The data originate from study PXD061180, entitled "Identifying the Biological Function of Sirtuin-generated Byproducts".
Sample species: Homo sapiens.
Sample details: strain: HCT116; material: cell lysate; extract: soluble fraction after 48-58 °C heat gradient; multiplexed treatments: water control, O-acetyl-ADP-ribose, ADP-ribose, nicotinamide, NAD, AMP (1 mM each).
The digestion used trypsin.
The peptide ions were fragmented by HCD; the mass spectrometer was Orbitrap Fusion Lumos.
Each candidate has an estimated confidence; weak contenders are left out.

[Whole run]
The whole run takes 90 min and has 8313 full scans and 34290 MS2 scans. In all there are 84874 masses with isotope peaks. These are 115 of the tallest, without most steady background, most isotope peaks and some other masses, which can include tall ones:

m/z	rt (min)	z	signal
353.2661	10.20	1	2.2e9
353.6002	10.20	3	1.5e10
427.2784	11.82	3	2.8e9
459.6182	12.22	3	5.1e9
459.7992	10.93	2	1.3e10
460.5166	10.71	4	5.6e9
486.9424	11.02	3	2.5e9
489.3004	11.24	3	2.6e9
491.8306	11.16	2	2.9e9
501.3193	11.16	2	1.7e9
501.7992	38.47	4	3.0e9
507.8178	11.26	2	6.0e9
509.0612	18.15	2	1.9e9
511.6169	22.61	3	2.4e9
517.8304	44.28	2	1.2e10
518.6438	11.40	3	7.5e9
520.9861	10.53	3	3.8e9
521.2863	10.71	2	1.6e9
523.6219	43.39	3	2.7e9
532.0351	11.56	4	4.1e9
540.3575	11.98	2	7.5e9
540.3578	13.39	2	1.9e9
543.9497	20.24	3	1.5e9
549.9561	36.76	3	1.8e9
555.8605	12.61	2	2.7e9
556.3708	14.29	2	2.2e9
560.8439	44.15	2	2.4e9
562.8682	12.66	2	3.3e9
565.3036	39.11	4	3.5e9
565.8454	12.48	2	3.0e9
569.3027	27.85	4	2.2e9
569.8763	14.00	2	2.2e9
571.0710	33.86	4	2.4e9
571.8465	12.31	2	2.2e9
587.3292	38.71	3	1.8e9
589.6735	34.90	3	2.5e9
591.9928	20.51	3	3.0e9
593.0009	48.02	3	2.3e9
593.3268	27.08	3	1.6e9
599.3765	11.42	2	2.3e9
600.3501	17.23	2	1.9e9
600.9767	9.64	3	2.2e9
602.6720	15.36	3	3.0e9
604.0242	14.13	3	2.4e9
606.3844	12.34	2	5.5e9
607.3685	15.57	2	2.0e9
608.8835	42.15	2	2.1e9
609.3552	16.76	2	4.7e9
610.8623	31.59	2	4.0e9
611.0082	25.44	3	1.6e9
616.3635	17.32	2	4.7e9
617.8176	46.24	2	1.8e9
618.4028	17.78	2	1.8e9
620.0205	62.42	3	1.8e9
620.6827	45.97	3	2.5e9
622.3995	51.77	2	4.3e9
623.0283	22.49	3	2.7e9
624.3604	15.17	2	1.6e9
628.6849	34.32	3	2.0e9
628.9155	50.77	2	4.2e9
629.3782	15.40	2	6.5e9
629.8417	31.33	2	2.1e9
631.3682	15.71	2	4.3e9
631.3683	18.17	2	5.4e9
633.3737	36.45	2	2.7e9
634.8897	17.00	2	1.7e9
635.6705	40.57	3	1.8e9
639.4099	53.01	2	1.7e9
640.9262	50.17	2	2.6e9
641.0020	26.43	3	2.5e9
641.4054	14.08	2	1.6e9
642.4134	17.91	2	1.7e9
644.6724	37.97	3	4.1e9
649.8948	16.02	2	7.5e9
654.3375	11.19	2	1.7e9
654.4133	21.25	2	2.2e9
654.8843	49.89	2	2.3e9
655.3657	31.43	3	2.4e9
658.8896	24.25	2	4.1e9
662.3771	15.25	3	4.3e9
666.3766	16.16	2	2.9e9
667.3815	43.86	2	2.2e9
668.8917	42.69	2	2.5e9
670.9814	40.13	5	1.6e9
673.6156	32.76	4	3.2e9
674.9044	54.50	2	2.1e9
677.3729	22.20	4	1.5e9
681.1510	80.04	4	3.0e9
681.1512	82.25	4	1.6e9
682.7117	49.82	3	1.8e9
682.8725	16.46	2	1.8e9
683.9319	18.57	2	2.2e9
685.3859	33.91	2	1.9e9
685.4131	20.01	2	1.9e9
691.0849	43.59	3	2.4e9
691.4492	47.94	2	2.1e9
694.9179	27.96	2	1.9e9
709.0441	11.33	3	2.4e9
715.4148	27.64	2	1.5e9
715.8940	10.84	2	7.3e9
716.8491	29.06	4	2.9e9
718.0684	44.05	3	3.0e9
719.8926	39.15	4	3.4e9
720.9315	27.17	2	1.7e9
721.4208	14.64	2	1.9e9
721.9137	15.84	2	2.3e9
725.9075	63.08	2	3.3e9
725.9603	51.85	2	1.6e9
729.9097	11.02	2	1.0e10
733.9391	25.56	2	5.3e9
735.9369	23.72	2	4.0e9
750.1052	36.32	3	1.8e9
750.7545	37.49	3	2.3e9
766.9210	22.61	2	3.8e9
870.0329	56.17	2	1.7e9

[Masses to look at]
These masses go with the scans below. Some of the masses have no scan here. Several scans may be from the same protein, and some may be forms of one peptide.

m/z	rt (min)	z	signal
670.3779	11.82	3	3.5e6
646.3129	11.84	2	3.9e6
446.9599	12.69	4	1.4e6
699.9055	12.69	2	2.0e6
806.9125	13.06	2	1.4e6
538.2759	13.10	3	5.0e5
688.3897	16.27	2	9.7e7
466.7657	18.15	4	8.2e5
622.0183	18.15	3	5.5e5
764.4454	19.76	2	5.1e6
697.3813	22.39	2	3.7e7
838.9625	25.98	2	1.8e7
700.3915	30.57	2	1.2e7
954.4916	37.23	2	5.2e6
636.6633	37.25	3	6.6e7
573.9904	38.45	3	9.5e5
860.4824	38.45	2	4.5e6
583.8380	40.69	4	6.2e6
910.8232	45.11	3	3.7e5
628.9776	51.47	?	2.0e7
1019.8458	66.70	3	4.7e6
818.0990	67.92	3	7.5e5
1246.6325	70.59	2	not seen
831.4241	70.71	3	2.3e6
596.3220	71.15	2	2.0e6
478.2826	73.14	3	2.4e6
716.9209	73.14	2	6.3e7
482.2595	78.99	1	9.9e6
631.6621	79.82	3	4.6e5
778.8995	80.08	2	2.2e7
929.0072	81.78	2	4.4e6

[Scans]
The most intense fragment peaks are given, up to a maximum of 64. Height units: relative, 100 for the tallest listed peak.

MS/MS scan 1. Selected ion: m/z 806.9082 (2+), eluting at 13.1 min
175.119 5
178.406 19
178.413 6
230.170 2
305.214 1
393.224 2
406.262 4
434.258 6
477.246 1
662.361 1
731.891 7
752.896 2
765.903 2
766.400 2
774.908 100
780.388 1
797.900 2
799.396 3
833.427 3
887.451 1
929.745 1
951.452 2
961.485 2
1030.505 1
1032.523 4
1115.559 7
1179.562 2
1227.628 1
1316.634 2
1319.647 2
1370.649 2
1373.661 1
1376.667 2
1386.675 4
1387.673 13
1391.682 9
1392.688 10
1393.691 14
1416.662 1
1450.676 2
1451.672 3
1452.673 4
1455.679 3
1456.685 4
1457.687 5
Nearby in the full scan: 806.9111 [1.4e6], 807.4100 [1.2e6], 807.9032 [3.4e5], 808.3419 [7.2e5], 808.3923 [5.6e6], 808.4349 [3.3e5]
Candidate: [+304.2071]-EM[+15.9949]AQGGGPATAFR (confidence 0.90)
Source protein: Integrin beta-4 (ITGB4, P16144)
Identified fragments: 774.91 parent-CH4SO^2+ | 1115.56 y12-CH4SO | 434.26 b1 | 175.12 y1 | 1032.52 y11 | 406.26 a1 | 833.43 y9 | 393.22 y3 | 961.49 y10 | 951.45 b7 | 797.90 parent-H2O^2+ | 1179.56 y12 | 477.25 y4-NH3 | 305.21 intact tag | 887.45 b7-CH4SO | 662.36 y6 | 1227.63 b11-CH4SO | 780.39 b4

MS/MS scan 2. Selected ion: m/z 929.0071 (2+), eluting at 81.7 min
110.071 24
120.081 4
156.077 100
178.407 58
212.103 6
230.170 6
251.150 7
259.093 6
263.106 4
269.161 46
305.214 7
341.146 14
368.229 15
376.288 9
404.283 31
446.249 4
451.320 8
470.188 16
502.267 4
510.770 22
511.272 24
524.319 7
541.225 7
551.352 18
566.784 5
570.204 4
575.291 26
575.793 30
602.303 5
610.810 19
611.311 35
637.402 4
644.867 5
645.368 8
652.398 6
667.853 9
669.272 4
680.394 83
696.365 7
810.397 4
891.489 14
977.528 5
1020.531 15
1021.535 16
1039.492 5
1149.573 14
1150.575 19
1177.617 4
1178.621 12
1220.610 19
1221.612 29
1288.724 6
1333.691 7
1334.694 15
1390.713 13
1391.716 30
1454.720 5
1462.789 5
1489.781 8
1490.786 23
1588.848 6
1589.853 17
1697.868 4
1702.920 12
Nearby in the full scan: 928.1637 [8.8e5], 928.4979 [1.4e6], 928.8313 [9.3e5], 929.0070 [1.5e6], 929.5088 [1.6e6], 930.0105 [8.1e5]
Candidate: [+304.2071]-VFEPNEEALGVVLH (confidence 0.99)
Source protein: Mitochondrial import inner membrane translocase subunit TIM44 (TIMM44, O43615)
Identified fragments: 156.08 y1 | 680.39 b3 | 269.16 y2 | 404.28 b1 | 1221.61 b8 iso1 | 110.07 immonium H | 1220.61 b8 | 1150.58 b7 iso1 | 551.35 b2 | 1021.54 b6 iso1 | 470.19 internal EPNE | 368.23 y3 | 1020.53 b6 | 1149.57 b7 | 341.15 internal EPN | 891.49 b5 | 1390.71 b10 | 376.29 a1 | 1489.78 b11 | 1333.69 b9 | 524.32 y5 | 305.21 intact tag | 541.23 internal PNEEA | 251.15 y2-H2O | 1588.85 b12 | 212.10 internal PN | 652.40 a3 | 259.09 internal EE | 120.08 immonium F | 1177.62 y11 | 637.40 y6

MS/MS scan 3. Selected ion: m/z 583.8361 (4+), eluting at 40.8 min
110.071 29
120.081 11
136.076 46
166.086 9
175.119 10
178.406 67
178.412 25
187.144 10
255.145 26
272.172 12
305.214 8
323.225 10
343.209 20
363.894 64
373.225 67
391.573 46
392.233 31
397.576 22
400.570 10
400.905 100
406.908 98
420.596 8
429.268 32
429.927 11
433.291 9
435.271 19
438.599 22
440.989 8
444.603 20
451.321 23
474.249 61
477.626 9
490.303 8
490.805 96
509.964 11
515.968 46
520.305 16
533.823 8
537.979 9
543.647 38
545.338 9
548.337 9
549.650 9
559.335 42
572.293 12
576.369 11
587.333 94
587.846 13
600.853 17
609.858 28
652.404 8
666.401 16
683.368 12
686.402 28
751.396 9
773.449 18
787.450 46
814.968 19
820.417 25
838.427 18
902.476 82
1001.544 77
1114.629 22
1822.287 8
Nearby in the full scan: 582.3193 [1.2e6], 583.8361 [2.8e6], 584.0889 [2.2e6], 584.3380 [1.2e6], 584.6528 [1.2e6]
Candidate: [+304.2071]-K[+304.2071]QDHTIVDTVLMAPR (confidence 0.99)
Source protein: Integrin beta-4 (ITGB4, P16144)
Identified fragments: 406.91 b5^3+ | 490.81 b3^2+ | 587.33 y5 | 902.48 y8 | 1001.54 y9 | 373.23 b4^3+ | 474.25 y4 | 515.97 b8^3+ | 787.45 y7 | 559.34 b4^2+ | 110.07 immonium H | 686.40 y6 | 609.86 b5^2+ | 255.15 y2-NH3 | 1114.63 y10 | 343.21 y3 | 444.60 b6^3+ | 814.97 b9-H2O^2+ | 773.45 b8^2+ | 600.85 b5-H2O^2+ | 666.40 b6^2+ | 272.17 y2 | 175.12 y1 | 477.63 b7^3+ | 549.65 b9^3+ | 433.29 b2^2+ | 305.21 intact tag

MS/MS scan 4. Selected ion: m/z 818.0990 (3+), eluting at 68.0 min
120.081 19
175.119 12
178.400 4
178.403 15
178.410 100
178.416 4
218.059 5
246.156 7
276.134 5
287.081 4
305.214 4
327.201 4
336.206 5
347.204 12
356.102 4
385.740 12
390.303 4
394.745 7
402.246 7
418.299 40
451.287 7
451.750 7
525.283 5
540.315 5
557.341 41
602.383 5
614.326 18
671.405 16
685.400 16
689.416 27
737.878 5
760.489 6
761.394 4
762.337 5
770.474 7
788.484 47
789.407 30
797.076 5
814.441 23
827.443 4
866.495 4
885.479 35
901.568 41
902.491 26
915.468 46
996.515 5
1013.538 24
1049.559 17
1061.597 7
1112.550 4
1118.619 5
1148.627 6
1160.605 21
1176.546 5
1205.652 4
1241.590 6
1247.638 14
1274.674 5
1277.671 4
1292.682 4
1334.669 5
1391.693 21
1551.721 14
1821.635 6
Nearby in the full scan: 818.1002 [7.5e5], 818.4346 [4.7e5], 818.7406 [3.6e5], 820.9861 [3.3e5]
Candidate: [+304.2071]-LPSSVLC[+57.0215]GSSFQAEQPITAR (confidence 0.99)
Source protein: Fanconi anemia group A protein (FANCA, O15360)
Identified fragments: 788.48 b5 | 557.34 y5 | 901.57 b6 | 418.30 b1 | 885.48 y8 | 689.42 b4 | 1013.54 y9 | 814.44 y7 | 1160.61 y10 | 1391.69 y13 | 120.08 immonium F | 671.41 b4-H2O | 685.40 y6 | 1247.64 y11 | 1551.72 y14 | 347.20 y3 | 175.12 y1 | 1061.60 b7 | 770.47 b5-H2O | 246.16 y2 | 760.49 a5 | 1274.67 b10-H2O | 218.06 internal C[+57.0215]G | 540.32 y5-NH3 | 602.38 b3 | 996.52 y9-NH3 | 276.13 internal FQ | 1334.67 y12 | 1118.62 b8 | 305.21 intact tag | 390.30 a1 | 1205.65 b9 | 1292.68 b10

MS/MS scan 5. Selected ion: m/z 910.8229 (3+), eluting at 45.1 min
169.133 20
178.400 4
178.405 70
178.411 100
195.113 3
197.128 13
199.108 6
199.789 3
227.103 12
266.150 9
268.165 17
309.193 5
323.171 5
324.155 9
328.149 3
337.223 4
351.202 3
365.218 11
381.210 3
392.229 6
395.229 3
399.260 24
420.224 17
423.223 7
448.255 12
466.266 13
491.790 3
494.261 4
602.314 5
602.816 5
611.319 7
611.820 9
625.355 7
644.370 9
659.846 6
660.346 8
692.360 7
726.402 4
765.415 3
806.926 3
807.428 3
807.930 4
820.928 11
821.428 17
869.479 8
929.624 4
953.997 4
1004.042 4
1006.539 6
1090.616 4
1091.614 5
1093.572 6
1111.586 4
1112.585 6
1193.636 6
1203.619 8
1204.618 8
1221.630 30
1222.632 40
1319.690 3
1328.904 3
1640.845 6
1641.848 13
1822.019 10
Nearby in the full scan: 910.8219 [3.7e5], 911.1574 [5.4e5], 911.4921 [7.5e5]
Candidate: [+304.2071]-GGPQPQHSQPPPQPPAVTPEPVAL (confidence 0.90)
Source protein: Large proline-rich protein BAG6 (BAG6, P46379)
Identified fragments: 1222.63 b9 iso1 | 1221.63 b9 | 399.26 y4 | 420.22 internal QPPP | 268.17 internal PAV | 821.43 b13^2+ iso1 | 466.27 internal PPAVT | 365.22 internal PPAV | 820.93 b13^2+ | 644.37 b4 | 611.82 b9^2+ iso1 | 324.16 internal PEP | 266.15 internal PPA | 869.48 b6 | 1204.62 b9-H2O iso1 | 660.35 b10^2+ iso1 | 1203.62 b9-H2O | 423.22 internal PEPV | 625.36 y6 | 611.32 b9^2+ | 1093.57 b8 | 1193.64 a9 | 1640.85 b13 | 659.85 b10^2+ | 1006.54 b7 | 602.82 b9-H2O^2+ iso1 | 1091.61 y11 iso1 | 323.17 internal PQP | 602.31 b9-H2O^2+ | 726.40 y7 | 1090.62 y11 | 494.26 internal PEPVA | 328.15 internal TPE

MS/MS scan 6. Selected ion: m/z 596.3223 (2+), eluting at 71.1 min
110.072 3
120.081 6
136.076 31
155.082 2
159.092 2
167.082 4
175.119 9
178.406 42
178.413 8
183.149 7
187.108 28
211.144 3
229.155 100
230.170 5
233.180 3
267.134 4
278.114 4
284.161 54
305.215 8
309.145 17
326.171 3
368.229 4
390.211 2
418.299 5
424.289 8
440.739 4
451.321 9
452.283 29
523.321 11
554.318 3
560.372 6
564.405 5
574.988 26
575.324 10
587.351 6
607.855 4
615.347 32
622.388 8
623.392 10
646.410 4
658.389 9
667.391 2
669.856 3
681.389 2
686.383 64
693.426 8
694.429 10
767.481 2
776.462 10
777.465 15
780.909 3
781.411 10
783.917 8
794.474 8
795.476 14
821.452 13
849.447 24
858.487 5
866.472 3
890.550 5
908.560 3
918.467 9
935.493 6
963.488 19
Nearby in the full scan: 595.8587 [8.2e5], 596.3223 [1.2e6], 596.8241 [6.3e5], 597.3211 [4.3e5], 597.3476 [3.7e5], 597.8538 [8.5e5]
Candidate: [+304.2071]-FYAYNPL (confidence 0.90)
Source protein: Aflatoxin B1 aldehyde reductase member 2 (AKR7A2, O43488) (or a close relative)
Identified fragments: 229.16 y2 | 686.38 b3 | 615.35 b2 | 136.08 immonium Y | 452.28 b1 | 849.45 b4 | 963.49 b5 | 821.45 a4 | 658.39 a3 | 305.22 intact tag | 424.29 a1 | 587.35 a2 | 120.08 immonium F | 935.49 a5 | 278.11 internal YN | 326.17 y3-NH3 | 211.14 y2-H2O

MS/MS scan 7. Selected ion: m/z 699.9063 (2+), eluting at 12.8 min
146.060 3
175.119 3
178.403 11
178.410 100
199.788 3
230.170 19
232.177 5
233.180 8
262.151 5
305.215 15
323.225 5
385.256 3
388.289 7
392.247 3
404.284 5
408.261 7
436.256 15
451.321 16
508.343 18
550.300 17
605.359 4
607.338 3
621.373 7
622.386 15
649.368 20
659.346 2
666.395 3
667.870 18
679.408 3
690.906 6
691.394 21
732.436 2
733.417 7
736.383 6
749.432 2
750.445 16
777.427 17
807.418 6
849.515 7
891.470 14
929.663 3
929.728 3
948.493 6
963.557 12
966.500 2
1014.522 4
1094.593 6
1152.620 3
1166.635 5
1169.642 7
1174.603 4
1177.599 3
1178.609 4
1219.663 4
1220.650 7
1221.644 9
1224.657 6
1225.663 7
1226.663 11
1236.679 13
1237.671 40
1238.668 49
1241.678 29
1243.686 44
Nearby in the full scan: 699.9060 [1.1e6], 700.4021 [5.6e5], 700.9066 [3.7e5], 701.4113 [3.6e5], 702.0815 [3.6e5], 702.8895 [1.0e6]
Candidate: [+304.2071]-MNVQNGK[+304.2071] (confidence 0.99)
Source protein: Amyloid-beta precursor protein (APP, P05067)
Identified fragments: 691.39 parent-NH3^2+ | 649.37 b3 | 508.34 y2 | 777.43 b4 | 550.30 b2 | 750.45 y4 | 451.32 y1 | 622.39 y3 | 305.22 intact tag | 436.26 b1 | 891.47 b5 | 963.56 y6 | 621.37 a3 | 408.26 a1 | 849.52 y5 | 733.42 y4-NH3 | 690.91 parent-H2O^2+ | 948.49 b6 | 605.36 y3-NH3 | 732.44 y4-H2O | 749.43 a4

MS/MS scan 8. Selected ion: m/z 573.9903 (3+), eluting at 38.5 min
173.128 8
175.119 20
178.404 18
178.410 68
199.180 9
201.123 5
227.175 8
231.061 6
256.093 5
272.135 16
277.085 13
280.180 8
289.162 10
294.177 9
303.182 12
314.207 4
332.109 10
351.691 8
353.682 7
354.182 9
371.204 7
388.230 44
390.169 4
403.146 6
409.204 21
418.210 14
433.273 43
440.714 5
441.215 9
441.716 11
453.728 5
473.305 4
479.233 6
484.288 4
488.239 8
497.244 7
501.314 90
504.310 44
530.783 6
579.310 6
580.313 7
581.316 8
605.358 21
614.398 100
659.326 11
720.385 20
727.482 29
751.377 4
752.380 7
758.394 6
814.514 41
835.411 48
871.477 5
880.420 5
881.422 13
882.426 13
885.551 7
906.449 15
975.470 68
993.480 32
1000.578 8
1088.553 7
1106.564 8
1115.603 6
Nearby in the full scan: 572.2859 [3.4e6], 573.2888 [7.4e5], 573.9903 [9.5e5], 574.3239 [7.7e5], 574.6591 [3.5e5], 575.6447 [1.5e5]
Candidate: [+304.2071]-QATDDASLLIVNR (confidence 0.99)
Source protein: E3 ubiquitin-protein ligase BRE1A (RNF20, Q5VTR2)
Identified fragments: 614.40 y5 | 501.31 y4 | 975.47 b7-H2O | 835.41 b5 | 388.23 y3 | 504.31 b2 | 433.27 b1 | 814.51 y7 | 993.48 b7 | 727.48 y6 | 605.36 b3 | 720.39 b4 | 175.12 y1 | 272.14 y2-NH3 | 906.45 b6 | 289.16 y2 | 332.11 internal TDD | 199.18 internal LL-CO | 173.13 internal SL-CO | 1106.56 b8 | 1000.58 y9 | 227.18 internal LL | 885.55 y8 | 1088.55 b8-H2O | 371.20 y3-NH3 | 231.06 internal DD | 1115.60 y10 | 403.15 internal ATDD | 201.12 internal SL | 314.21 internal SLL | 484.29 y4-NH3

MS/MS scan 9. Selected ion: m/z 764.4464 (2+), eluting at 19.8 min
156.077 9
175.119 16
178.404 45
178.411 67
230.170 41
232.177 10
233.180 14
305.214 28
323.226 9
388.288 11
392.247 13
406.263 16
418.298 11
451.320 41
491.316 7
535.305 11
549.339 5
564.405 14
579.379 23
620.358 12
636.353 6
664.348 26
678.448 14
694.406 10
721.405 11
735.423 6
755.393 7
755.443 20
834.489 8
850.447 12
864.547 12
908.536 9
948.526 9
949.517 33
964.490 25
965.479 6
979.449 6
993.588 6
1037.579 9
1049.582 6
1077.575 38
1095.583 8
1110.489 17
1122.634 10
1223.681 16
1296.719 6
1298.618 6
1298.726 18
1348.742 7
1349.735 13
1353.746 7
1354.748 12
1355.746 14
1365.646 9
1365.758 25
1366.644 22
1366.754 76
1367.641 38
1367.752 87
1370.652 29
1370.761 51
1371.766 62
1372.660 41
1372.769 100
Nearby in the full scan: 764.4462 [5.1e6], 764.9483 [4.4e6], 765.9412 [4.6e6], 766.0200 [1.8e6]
Candidate: [+304.2071]-SVETLDQK[+304.2071] (confidence 0.95)
Source protein: Protein PRR14L (PRR14L, Q5THK1)
Identified fragments: 451.32 y1 | 1077.58 b7 | 949.52 b6 | 305.21 intact tag | 579.38 y2 | 755.44 parent-H2O^2+ | 392.25 b1 | 620.36 b3 | 721.41 b4 | 694.41 y3 | 908.54 y5 | 1037.58 y6 | 834.49 b5 | 491.32 b2 | 1049.58 a7
Probably co-isolated: [+304.2071]-TEEVSNLK[+304.2071] (2+, m/z 764.45): 535.31 b2 | 564.41 y2 | 664.35 b3 | 678.45 y3 | 850.45 b5 | 864.55 y5 | 964.49 b6 | 993.59 y6 | 1122.63 y7

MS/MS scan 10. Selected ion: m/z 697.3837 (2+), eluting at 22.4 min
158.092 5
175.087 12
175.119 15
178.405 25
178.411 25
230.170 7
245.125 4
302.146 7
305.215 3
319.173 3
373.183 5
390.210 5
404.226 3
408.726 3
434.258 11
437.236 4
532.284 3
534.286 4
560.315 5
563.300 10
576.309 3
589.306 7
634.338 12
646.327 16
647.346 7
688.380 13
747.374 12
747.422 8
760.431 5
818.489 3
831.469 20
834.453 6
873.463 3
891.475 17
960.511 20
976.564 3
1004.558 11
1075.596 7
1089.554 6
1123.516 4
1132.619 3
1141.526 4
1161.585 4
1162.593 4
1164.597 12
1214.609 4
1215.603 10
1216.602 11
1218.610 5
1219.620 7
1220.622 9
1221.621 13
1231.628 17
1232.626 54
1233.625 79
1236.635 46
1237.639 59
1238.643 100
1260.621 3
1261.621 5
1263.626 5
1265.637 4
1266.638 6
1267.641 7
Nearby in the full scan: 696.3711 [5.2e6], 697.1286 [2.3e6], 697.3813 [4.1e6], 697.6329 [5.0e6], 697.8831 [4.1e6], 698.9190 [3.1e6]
Candidate: [+304.2071]-EEALSGLAGSR (confidence 0.99)
Source protein: E3 ubiquitin-protein ligase RNF10 (RNF10, Q8N5U6)
Identified fragments: 831.47 y9 | 960.51 y10 | 891.48 b6 | 175.12 y1 | 688.38 parent-H2O^2+ | 634.34 b3 | 434.26 b1 | 1004.56 b7 | 563.30 b2 | 747.42 b4 | 1075.60 b8 | 302.15 y3-NH3 | 647.35 y7 | 834.45 b5 | 373.18 y4-NH3 | 158.09 y1-NH3 | 560.32 y6 | 760.43 y8 | 390.21 y4 | 245.13 y2-NH3 | 976.56 a7 | 873.46 b6-H2O | 305.22 intact tag | 319.17 y3 | 1132.62 b9

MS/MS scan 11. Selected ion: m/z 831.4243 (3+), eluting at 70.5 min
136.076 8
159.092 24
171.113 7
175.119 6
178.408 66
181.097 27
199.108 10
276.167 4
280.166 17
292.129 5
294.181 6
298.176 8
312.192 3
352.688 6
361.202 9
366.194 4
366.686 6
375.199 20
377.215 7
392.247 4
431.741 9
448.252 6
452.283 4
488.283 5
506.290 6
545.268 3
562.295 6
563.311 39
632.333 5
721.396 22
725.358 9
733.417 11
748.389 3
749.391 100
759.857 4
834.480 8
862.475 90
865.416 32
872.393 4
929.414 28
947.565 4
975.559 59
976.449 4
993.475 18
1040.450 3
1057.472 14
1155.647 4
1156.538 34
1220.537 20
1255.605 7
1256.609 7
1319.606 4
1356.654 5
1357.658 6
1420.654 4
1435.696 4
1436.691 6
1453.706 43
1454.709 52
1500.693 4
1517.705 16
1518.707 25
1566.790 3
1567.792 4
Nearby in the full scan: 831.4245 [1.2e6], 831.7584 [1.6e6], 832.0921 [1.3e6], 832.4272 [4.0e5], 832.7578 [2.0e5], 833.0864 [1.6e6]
Candidate: [+304.2071]-SNGWILPTVYQGM[+15.9949]YNATTR (confidence 0.99)
Source protein: Aflatoxin B1 aldehyde reductase member 2 (AKR7A2, O43488)
Identified fragments: 749.39 b4 | 862.48 b5 | 975.56 b6 | 1454.71 y13-CH4SO iso1 | 1453.71 y13-CH4SO | 563.31 b3 | 1156.54 y10-CH4SO | 865.42 y8-CH4SO | 929.41 y8 | 181.10 internal PT-H2O | 1518.71 y13 iso1 | 159.09 immonium W | 721.40 a4 | 1220.54 y10 | 993.48 y9-CH4SO | 280.17 internal PTV-H2O | 1517.71 y13 | 1057.47 y9 | 199.11 internal PT | 725.36 y6 | 834.48 a5 | 298.18 internal PTV | 136.08 immonium Y | 377.22 y3 | 171.11 internal PT-CO | 1256.61 y11-CH4SO iso1 | 1255.61 y11-CH4SO | 562.30 y5 | 294.18 internal LPT-H2O | 1357.66 y12-CH4SO iso1 | 506.29 b2 | 175.12 y1 | 448.25 y4 | 1356.65 y12-CH4SO | 488.28 b2-H2O | 292.13 internal YQ | 1420.65 y12 | 276.17 y2 | 947.57 a6 | 1319.61 y11 | 1500.69 y13-NH3 | 872.39 y7 | 1155.65 b8-H2O | 392.25 b1 | 1567.79 y14-CH4SO iso1 | 1040.45 y9-NH3 | 312.19 internal LPT | 1566.79 y14-CH4SO | 545.27 y5-NH3

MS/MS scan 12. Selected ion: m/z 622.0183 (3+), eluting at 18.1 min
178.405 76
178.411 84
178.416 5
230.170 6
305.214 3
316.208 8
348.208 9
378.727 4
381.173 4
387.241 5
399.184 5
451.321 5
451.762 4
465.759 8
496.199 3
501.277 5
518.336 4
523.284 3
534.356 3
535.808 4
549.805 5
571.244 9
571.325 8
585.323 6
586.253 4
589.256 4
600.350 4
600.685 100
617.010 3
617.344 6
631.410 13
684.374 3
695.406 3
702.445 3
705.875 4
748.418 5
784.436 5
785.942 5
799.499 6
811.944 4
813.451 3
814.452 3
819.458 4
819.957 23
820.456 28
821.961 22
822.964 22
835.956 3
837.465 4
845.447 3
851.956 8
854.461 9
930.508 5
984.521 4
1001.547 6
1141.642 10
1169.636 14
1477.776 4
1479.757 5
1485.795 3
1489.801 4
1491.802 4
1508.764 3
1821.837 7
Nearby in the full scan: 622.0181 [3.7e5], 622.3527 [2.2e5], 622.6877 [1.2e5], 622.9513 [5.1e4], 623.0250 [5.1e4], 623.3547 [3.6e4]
Candidate: [+304.2071]-GRPWEAPAPM[+15.9949]K[+304.2071] (confidence 0.90)
Source protein: Filamin-binding LIM protein 1 (FBLIM1, Q8WUP2)
Identified fragments: 600.69 parent-CH4SO^3+ | 1169.64 b8 | 631.41 y3-CH4SO | 1141.64 a8 | 348.21 y3^2+ | 316.21 y3-CH4SO^2+ | 465.76 b5^2+ | 1001.55 b6 | 585.32 b8^2+ | 799.50 y5-CH4SO | 501.28 b6^2+ | 549.81 b7^2+ | 784.44 b4-NH3 | 451.32 y1 | 930.51 b5 | 518.34 b2 | 984.52 b6-NH3 | 695.41 y3 | 702.45 y4-CH4SO | 523.28 y7-H2O^2+ | 534.36 y2-CH4SO | 305.21 intact tag

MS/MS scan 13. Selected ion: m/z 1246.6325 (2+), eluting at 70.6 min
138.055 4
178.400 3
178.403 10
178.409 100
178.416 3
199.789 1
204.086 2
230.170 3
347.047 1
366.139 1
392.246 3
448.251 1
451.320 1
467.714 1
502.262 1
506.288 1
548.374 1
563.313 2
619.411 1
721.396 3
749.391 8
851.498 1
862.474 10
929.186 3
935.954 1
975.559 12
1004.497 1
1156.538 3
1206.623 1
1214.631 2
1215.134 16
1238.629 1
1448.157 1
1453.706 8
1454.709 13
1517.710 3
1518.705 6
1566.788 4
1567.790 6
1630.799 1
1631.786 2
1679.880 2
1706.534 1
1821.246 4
Same neutral mass as scan 11, at another charge and at about the same time. Shared peaks include that scan's b1, b2, b3, b4, b5, b6, y4 and y13.
Candidate: [+304.2071]-SNGWILPTVYQGM[+15.9949]YNATTR (confidence 0.90)
Source protein: Aflatoxin B1 aldehyde reductase member 2 (AKR7A2, O43488)
Identified fragments: 1454.71 y13-CH4SO iso1 | 975.56 b6 | 862.47 b5 | 1453.71 y13-CH4SO | 749.39 b4 | 1567.79 y14-CH4SO iso1 | 1566.79 y14-CH4SO | 721.40 a4 | 1156.54 y10-CH4SO | 392.25 b1 | 1517.71 y13 | 563.31 b3 | 1214.63 parent-CH4SO^2+ | 1679.88 y15-CH4SO | 506.29 b2 | 1630.80 y14 | 448.25 y4

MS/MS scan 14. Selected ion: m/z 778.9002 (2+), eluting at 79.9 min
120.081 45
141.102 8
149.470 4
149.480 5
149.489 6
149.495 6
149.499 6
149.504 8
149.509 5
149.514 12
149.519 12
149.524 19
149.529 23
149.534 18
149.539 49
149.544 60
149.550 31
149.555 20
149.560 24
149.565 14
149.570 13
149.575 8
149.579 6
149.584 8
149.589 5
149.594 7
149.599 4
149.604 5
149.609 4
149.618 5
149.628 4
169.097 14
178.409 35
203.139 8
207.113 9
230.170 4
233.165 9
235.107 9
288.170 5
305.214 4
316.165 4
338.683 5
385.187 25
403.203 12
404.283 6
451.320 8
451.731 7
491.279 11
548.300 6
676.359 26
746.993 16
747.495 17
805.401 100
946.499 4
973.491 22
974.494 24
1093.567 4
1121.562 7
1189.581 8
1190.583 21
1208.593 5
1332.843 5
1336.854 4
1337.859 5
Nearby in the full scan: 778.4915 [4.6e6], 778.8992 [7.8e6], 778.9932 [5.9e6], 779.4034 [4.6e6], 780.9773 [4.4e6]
Candidate: [+304.2071]-GEGQEPAFSFLA (confidence 0.99)
Source protein: E3 ubiquitin-protein ligase BRE1A (RNF20, Q5VTR2)
Identified fragments: 805.40 b5 | 120.08 immonium F | 676.36 b4 | 974.49 b7 iso1 | 973.49 b7 | 491.28 b2 | 203.14 y2 | 1189.58 b9-H2O | 548.30 b3 | 305.21 intact tag | 316.17 internal PAF

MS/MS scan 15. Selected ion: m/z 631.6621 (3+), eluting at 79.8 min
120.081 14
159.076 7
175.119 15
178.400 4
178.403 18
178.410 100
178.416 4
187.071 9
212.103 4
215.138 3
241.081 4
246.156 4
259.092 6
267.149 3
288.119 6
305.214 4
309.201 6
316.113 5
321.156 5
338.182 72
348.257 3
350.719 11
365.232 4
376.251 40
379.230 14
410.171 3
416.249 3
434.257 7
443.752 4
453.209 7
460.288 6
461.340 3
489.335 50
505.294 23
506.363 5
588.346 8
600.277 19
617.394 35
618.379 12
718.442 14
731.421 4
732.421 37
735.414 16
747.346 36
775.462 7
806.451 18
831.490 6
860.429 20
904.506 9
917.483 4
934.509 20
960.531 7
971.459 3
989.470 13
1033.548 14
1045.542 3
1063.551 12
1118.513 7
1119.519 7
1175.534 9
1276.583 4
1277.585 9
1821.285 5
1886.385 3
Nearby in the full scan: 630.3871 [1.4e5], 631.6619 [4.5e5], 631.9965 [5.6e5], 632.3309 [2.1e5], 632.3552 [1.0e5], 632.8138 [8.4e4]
Candidate: [+304.2071]-AIQTGEELFFDYR (confidence 0.99)
Source protein: Histone-lysine N-methyltransferase EZH2 (EZH2, Q15910)
Identified fragments: 338.18 y2 | 489.34 b2 | 376.25 b1 | 747.35 y5 | 617.39 b3 | 860.43 y6 | 600.28 y4 | 175.12 y1 | 1033.55 b7 | 120.08 immonium F | 718.44 b4 | 989.47 y7 | 904.51 b6 | 1175.53 y9 | 187.07 internal GE | 453.21 y3 | 775.46 b5 | 159.08 internal TG | 1119.52 y8 iso1 | 1118.51 y8 | 259.09 internal EE | 288.12 internal TGE | 321.16 y2-NH3 | 316.11 internal GEE | 1276.58 y10 | 305.21 intact tag | 241.08 internal EE-H2O | 461.34 a2 | 348.26 a1 | 410.17 internal FFD | 971.46 y7-H2O

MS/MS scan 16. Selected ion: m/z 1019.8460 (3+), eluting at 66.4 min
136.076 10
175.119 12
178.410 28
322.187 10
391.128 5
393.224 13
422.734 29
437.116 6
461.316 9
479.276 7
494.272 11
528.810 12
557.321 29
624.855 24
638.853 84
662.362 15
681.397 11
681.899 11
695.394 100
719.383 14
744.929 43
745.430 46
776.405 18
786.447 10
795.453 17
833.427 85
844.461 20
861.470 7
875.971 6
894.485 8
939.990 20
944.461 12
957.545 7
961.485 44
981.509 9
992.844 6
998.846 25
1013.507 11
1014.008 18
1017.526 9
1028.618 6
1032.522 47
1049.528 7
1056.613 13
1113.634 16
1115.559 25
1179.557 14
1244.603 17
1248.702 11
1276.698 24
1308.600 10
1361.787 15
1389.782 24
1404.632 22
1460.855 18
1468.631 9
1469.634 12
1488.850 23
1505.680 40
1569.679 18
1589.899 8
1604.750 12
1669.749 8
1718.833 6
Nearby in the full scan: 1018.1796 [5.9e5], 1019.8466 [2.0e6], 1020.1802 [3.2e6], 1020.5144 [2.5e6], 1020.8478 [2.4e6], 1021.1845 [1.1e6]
Relative to scan 1, the neutral mass is about 1444.71 Da heavier. Recurring here: that scan's y1, y3, y6, y9, y10, y11 and y12.
Candidate: [+304.2071]-RPNGDIVGYLVTC[+57.0215]EM[+15.9949]AQGGGPATAFR (confidence 0.99)
Source protein: Integrin beta-4 (ITGB4, P16144)
Identified fragments: 695.39 b10^2+ | 833.43 y9 | 638.85 b9^2+ | 1032.52 y11 | 745.43 b11^2+ iso1 | 961.49 y10 | 744.93 b11^2+ | 1505.68 y15-CH4SO | 557.32 b8^2+ | 422.73 b5^2+ | 1115.56 y12-CH4SO | 1389.78 b10 | 1276.70 b9 | 1488.85 b11 | 1404.63 y14-CH4SO | 844.46 b5 | 939.99 b14^2+ | 776.41 y8 | 1014.01 b15^2+ iso1 | 1460.86 a11 | 1569.68 y15 | 1244.60 y13-CH4SO | 795.45 b12^2+ | 1113.63 b8 | 662.36 y6 | 1361.79 a10 | 719.38 y7 | 1179.56 y12 | 1056.61 b7 | 393.22 y3 | 1604.75 y16-CH4SO | 528.81 b7^2+ | 1469.63 y14 iso1 | 944.46 y10-NH3 | 175.12 y1 | 494.27 y4 | 1248.70 a9 | 1013.51 b15^2+ | 1308.60 y13 | 322.19 y2 | 136.08 immonium Y | 786.45 b12-H2O^2+ | 461.32 b1 | 1468.63 y14 | 1589.90 b12 | 957.55 b6 | 479.28 b6^2+ | 437.12 internal C[+57.0215]EM[+15.9949] | 1028.62 a7 | 391.13 internal TC[+57.0215]E

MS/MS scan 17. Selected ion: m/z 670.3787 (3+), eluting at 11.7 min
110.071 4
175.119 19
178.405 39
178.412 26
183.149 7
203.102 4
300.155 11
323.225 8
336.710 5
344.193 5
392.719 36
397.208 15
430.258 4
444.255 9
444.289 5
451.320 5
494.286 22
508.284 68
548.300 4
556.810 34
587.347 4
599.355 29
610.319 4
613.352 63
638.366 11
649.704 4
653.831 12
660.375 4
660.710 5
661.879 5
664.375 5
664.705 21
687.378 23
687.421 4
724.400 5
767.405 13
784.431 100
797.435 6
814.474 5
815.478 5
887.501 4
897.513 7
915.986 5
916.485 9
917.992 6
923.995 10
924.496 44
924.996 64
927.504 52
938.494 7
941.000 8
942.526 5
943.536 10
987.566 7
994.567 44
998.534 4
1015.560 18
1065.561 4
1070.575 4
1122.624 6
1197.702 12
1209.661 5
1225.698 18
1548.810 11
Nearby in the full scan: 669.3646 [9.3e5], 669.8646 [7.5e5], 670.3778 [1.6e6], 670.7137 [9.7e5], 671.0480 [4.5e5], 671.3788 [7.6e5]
Candidate: [+304.2071]-RPNQSQPLPPSSLQR (confidence 0.99)
Source protein: Nicastrin (NCSTN, Q92542)
Identified fragments: 784.43 y7 | 508.28 b6^2+ | 613.35 b8^2+ | 994.57 y9 | 392.72 y7^2+ | 556.81 b7^2+ | 687.38 y6 | 664.71 parent-NH3^3+ | 175.12 y1 | 1015.56 b6 | 1225.70 b8 | 767.41 y7-NH3 | 1197.70 a8 | 1548.81 y14 | 444.26 b5^2+ | 987.57 a6 | 897.51 y8 | 797.44 b12^2+ | 1122.62 y10 | 1209.66 y11 | 344.19 y6^2+ | 661.88 b9^2+ | 664.38 parent-H2O^3+ | 336.71 b3^2+ | 998.53 b6-NH3 | 610.32 internal PPSSLQ | 887.50 b5 | 548.30 b7-NH3^2+

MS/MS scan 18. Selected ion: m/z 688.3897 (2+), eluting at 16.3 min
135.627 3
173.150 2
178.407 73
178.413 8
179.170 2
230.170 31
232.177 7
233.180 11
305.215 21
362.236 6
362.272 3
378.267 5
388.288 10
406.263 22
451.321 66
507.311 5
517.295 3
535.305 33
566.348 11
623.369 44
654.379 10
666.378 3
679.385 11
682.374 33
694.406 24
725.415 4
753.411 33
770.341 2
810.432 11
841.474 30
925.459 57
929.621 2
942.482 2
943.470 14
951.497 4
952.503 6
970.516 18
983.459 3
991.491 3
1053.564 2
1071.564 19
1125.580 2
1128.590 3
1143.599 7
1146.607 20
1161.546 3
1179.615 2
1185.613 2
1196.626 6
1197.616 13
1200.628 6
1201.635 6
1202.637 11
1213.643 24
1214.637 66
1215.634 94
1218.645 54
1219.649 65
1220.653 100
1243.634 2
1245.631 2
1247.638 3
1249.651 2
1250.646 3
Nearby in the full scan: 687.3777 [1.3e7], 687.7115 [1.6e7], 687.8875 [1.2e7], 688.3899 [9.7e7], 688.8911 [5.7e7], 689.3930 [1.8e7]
Candidate: [+304.2071]-TEFAGDK[+304.2071] (confidence 0.99)
Source protein: Mitochondrial import inner membrane translocase subunit TIM44 (TIMM44, O43615)
Identified fragments: 451.32 y1 | 925.46 b6 | 623.37 y3 | 535.31 b2 | 682.37 b3 | 753.41 b4 | 841.47 y5 | 694.41 y4 | 406.26 b1 | 305.22 intact tag | 970.52 y6 | 679.39 parent-H2O^2+ | 810.43 b5 | 566.35 y2 | 654.38 a3 | 952.50 y6-H2O | 507.31 a2 | 378.27 a1 | 725.42 a4 | 517.30 b2-H2O

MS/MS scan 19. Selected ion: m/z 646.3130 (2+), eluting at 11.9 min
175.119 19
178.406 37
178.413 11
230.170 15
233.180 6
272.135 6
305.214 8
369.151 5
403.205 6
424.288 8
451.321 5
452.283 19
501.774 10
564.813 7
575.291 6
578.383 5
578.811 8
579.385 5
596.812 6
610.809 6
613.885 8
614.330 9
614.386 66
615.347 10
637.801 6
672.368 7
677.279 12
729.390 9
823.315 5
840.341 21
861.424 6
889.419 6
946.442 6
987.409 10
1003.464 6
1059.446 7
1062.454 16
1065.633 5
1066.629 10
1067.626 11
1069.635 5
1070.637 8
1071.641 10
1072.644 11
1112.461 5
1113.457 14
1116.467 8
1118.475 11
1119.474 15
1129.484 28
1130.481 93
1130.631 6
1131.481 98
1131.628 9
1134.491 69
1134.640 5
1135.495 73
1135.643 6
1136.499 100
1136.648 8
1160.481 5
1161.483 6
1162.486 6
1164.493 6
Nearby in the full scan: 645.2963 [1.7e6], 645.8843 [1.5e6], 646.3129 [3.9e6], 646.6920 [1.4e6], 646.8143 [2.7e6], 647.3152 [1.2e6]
Candidate: [+304.2071]-FYGGC[+57.0215]GGNR (confidence 0.90)
Source protein: Amyloid-beta precursor protein (APP, P05067)
Identified fragments: 840.34 y8 | 452.28 b1 | 175.12 y1 | 677.28 y7 | 615.35 b2 | 729.39 b4 | 305.21 intact tag | 424.29 a1 | 672.37 b3 | 272.14 y2-NH3 | 946.44 b6 | 637.80 parent-NH3^2+ | 403.21 y4 | 1003.46 b7 | 889.42 b5 | 861.42 a5 | 823.32 y8-NH3

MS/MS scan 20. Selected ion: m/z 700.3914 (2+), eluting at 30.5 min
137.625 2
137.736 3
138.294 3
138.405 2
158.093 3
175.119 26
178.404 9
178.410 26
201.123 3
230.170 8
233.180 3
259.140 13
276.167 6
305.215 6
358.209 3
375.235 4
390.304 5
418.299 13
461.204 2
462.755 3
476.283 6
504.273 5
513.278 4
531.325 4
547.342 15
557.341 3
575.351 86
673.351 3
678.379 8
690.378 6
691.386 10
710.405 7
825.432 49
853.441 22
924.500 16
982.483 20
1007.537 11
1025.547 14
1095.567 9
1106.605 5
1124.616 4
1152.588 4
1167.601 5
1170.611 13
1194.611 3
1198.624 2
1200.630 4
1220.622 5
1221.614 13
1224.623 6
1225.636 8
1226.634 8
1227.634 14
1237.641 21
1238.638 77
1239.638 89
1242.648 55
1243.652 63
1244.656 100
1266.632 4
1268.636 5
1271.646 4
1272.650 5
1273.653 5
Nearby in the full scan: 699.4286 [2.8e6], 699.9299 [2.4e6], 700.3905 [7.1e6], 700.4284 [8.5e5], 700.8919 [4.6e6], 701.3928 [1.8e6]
Candidate: [+304.2071]-LEYDVTVTR (confidence 0.99)
Source protein: Pleckstrin homology domain-containing family A member 5 (PLEKHA5, Q9HAU0)
Identified fragments: 575.35 y5 | 825.43 b4 | 175.12 y1 | 853.44 y7 | 982.48 y8 | 924.50 b5 | 547.34 b2 | 1025.55 b6 | 418.30 b1 | 259.14 y2-NH3 | 1007.54 b6-H2O | 691.39 parent-H2O^2+ | 710.41 b3 | 305.22 intact tag | 690.38 y6 | 276.17 y2 | 476.28 y4 | 390.30 a1 | 1106.61 b7-H2O | 1124.62 b7 | 375.24 y3 | 358.21 y3-NH3 | 158.09 y1-NH3 | 673.35 y6-NH3 | 557.34 y5-H2O

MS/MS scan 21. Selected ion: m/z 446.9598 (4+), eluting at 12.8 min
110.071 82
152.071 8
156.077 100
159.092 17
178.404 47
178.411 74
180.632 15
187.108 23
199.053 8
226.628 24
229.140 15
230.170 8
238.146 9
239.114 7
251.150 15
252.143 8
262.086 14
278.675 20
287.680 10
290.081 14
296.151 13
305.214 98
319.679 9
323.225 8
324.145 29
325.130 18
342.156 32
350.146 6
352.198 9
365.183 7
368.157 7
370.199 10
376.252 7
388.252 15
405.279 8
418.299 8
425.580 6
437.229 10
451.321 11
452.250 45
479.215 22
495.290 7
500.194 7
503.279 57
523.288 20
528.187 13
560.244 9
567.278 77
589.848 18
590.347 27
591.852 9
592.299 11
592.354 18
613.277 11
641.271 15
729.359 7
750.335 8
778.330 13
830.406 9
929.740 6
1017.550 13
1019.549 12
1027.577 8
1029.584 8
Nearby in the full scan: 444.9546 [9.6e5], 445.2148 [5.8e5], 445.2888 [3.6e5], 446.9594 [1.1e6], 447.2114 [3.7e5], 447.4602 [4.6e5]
Candidate: [+304.2071]-M[+15.9949]DVC[+57.0215]ETHLHWH (confidence 0.99)
Source protein: Amyloid-beta precursor protein (APP, P05067)
Identified fragments: 156.08 y1 | 305.21 intact tag | 110.07 immonium H | 567.28 b2 | 503.28 b2-CH4SO | 452.25 b1 | 342.16 y2 | 324.15 y2-H2O | 479.22 y3 | 159.09 immonium W | 528.19 internal C[+57.0215]ETH | 592.30 y4 | 437.23 internal LHW | 560.24 y8^2+ | 830.41 y6 | 352.20 internal THL | 365.18 y5^2+ | 368.16 internal ETH | 729.36 y5 | 350.15 internal ETH-H2O

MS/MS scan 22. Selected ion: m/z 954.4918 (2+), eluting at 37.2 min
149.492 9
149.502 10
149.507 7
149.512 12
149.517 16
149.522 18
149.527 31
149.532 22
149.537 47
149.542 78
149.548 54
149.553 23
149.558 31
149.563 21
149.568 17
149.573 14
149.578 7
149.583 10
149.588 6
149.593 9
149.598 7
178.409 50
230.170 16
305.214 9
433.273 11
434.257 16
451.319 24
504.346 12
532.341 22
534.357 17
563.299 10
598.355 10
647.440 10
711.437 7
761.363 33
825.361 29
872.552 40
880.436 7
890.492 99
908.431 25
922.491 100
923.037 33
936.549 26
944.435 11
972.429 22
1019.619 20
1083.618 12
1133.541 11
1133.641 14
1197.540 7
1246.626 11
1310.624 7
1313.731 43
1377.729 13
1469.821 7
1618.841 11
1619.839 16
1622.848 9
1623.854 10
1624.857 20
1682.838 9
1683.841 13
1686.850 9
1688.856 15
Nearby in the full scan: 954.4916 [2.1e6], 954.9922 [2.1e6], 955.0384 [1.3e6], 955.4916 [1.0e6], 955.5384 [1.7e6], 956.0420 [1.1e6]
Candidate: [+304.2071]-EEM[+15.9949]DFPQLM[+15.9949]K[+304.2071] (confidence 0.90)
Source protein: Eukaryotic translation initiation factor 3 subunit D (EIF3D, O15371)
Identified fragments: 922.49 parent-CH4SO^2+ | 872.55 y5-CH4SO | 761.36 b4-CH4SO | 825.36 b4 | 936.55 y5 | 908.43 b5-CH4SO | 451.32 y1 | 972.43 b5 | 1019.62 y6-CH4SO | 534.36 y2-CH4SO | 434.26 b1 | 1083.62 y6 | 944.44 a5 | 1246.63 b8-CH4SO | 1133.54 b7-CH4SO | 563.30 b2 | 647.44 y3-CH4SO | 598.36 y2 | 305.21 intact tag | 1197.54 b7 | 711.44 y3 | 1310.62 b8

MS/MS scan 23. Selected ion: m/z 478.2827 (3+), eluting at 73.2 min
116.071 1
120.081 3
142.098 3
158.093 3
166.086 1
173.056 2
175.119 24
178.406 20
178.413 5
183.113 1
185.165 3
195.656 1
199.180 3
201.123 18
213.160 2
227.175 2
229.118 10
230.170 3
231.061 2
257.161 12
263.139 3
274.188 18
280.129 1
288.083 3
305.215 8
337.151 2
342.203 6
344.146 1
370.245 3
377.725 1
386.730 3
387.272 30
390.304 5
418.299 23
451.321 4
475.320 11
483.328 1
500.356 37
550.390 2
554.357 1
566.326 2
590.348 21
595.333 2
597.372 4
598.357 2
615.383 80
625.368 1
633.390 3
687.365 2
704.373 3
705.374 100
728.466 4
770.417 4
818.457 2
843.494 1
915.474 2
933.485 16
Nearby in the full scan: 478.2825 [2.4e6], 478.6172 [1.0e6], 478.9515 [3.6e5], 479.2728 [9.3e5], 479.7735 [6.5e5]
Candidate: [+304.2071]-LGDDIDLIVR (confidence 0.99)
Source protein: Eukaryotic translation initiation factor 3 subunit D (EIF3D, O15371)
Identified fragments: 705.37 b4 | 615.38 y5 | 500.36 y4 | 387.27 y3 | 175.12 y1 | 418.30 b1 | 590.35 b3 | 201.12 internal DI-CO | 274.19 y2 | 933.49 b6 | 257.16 y2-NH3 | 475.32 b2 | 229.12 internal DI | 305.22 intact tag | 342.20 internal IDL | 390.30 a1 | 728.47 y6 | 597.37 y5-H2O | 288.08 internal GDD | 185.17 internal IV-CO | 199.18 internal LI-CO | 370.25 y3-NH3 | 158.09 y1-NH3 | 173.06 internal GD | 687.37 b4-H2O | 213.16 internal IV | 227.18 internal LI | 231.06 internal DD | 818.46 b5 | 915.47 b6-H2O | 598.36 y5-NH3 | 843.49 y7 | 344.15 internal DDI | 483.33 y4-NH3

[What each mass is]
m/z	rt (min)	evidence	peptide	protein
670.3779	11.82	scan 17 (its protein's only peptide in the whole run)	[+304.2071]-RPNQSQPLPPSSLQR	NCSTN (rests on one peptide)
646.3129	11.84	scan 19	[+304.2071]-FYGGC[+57.0215]GGNR	APP
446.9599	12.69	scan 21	[+304.2071]-M[+15.9949]DVC[+57.0215]ETHLHWH	APP
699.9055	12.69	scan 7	[+304.2071]-MNVQNGK[+304.2071]	APP
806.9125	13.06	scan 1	[+304.2071]-EM[+15.9949]AQGGGPATAFR	ITGB4
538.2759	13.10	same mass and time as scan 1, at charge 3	[+304.2071]-EM[+15.9949]AQGGGPATAFR	ITGB4
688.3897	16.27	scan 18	[+304.2071]-TEFAGDK[+304.2071]	TIMM44
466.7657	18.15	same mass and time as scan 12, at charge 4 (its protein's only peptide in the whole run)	[+304.2071]-GRPWEAPAPM[+15.9949]K[+304.2071]	FBLIM1 (rests on one peptide)
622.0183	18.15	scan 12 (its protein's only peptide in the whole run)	[+304.2071]-GRPWEAPAPM[+15.9949]K[+304.2071]	FBLIM1 (rests on one peptide)
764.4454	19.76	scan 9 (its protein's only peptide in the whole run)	[+304.2071]-SVETLDQK[+304.2071]	PRR14L (rests on one peptide)
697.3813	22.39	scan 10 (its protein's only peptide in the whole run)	[+304.2071]-EEALSGLAGSR	RNF10 (rests on one peptide)
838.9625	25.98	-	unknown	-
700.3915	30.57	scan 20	[+304.2071]-LEYDVTVTR	PLEKHA5
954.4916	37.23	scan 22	[+304.2071]-EEM[+15.9949]DFPQLM[+15.9949]K[+304.2071]	EIF3D
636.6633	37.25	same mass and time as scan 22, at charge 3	[+304.2071]-EEM[+15.9949]DFPQLM[+15.9949]K[+304.2071]	EIF3D
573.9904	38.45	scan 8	[+304.2071]-QATDDASLLIVNR	RNF20
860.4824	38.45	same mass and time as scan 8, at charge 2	[+304.2071]-QATDDASLLIVNR	RNF20
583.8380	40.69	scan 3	[+304.2071]-K[+304.2071]QDHTIVDTVLMAPR	ITGB4
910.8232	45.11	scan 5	[+304.2071]-GGPQPQHSQPPPQPPAVTPEPVAL	BAG6
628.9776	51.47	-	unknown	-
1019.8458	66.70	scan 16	[+304.2071]-RPNGDIVGYLVTC[+57.0215]EM[+15.9949]AQGGGPATAFR	ITGB4
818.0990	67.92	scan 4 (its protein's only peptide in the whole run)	[+304.2071]-LPSSVLC[+57.0215]GSSFQAEQPITAR	FANCA (rests on one peptide)
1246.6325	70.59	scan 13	[+304.2071]-SNGWILPTVYQGM[+15.9949]YNATTR	AKR7A2
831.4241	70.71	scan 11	[+304.2071]-SNGWILPTVYQGM[+15.9949]YNATTR	AKR7A2
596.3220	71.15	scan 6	[+304.2071]-FYAYNPL	AKR7A2 (or a close relative)
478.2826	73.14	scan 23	[+304.2071]-LGDDIDLIVR	EIF3D
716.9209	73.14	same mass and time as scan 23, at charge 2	[+304.2071]-LGDDIDLIVR	EIF3D
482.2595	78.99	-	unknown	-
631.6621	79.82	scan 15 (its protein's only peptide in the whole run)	[+304.2071]-AIQTGEELFFDYR	EZH2 (rests on one peptide)
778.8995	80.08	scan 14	[+304.2071]-GEGQEPAFSFLA	RNF20
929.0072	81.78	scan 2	[+304.2071]-VFEPNEEALGVVLH	TIMM44

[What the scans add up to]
- Scans 1, 3 and 16: 3 peptides of Integrin beta-4 (ITGB4, P16144). These scans cover residues 878-892 and 1666-1691 of its 1822 residues.
- Scans 2 and 18: 2 peptides of Mitochondrial import inner membrane translocase subunit TIM44 (TIMM44, O43615). These scans cover residues 211-217 and 223-236 of its 452 residues.
- Scans 6, 11 and 13: 2 peptides of Aflatoxin B1 aldehyde reductase member 2 (AKR7A2, O43488). These scans cover residues 187-205 and 222-228 of its 359 residues. 1 of the peptides could also come from a close relative.
- Scans 7, 19 and 21: 3 peptides of Amyloid-beta precursor protein (APP, P05067). These scans cover residues 45-51, 141-151 and 320-328 of its 770 residues.
- Scans 8 and 14: 2 peptides of E3 ubiquitin-protein ligase BRE1A (RNF20, Q5VTR2). These scans cover residues 83-95 and 149-160 of its 975 residues.
- Scans 22 and 23: 2 peptides of Eukaryotic translation initiation factor 3 subunit D (EIF3D, O15371). These scans cover residues 172-181 and 365-374 of its 548 residues.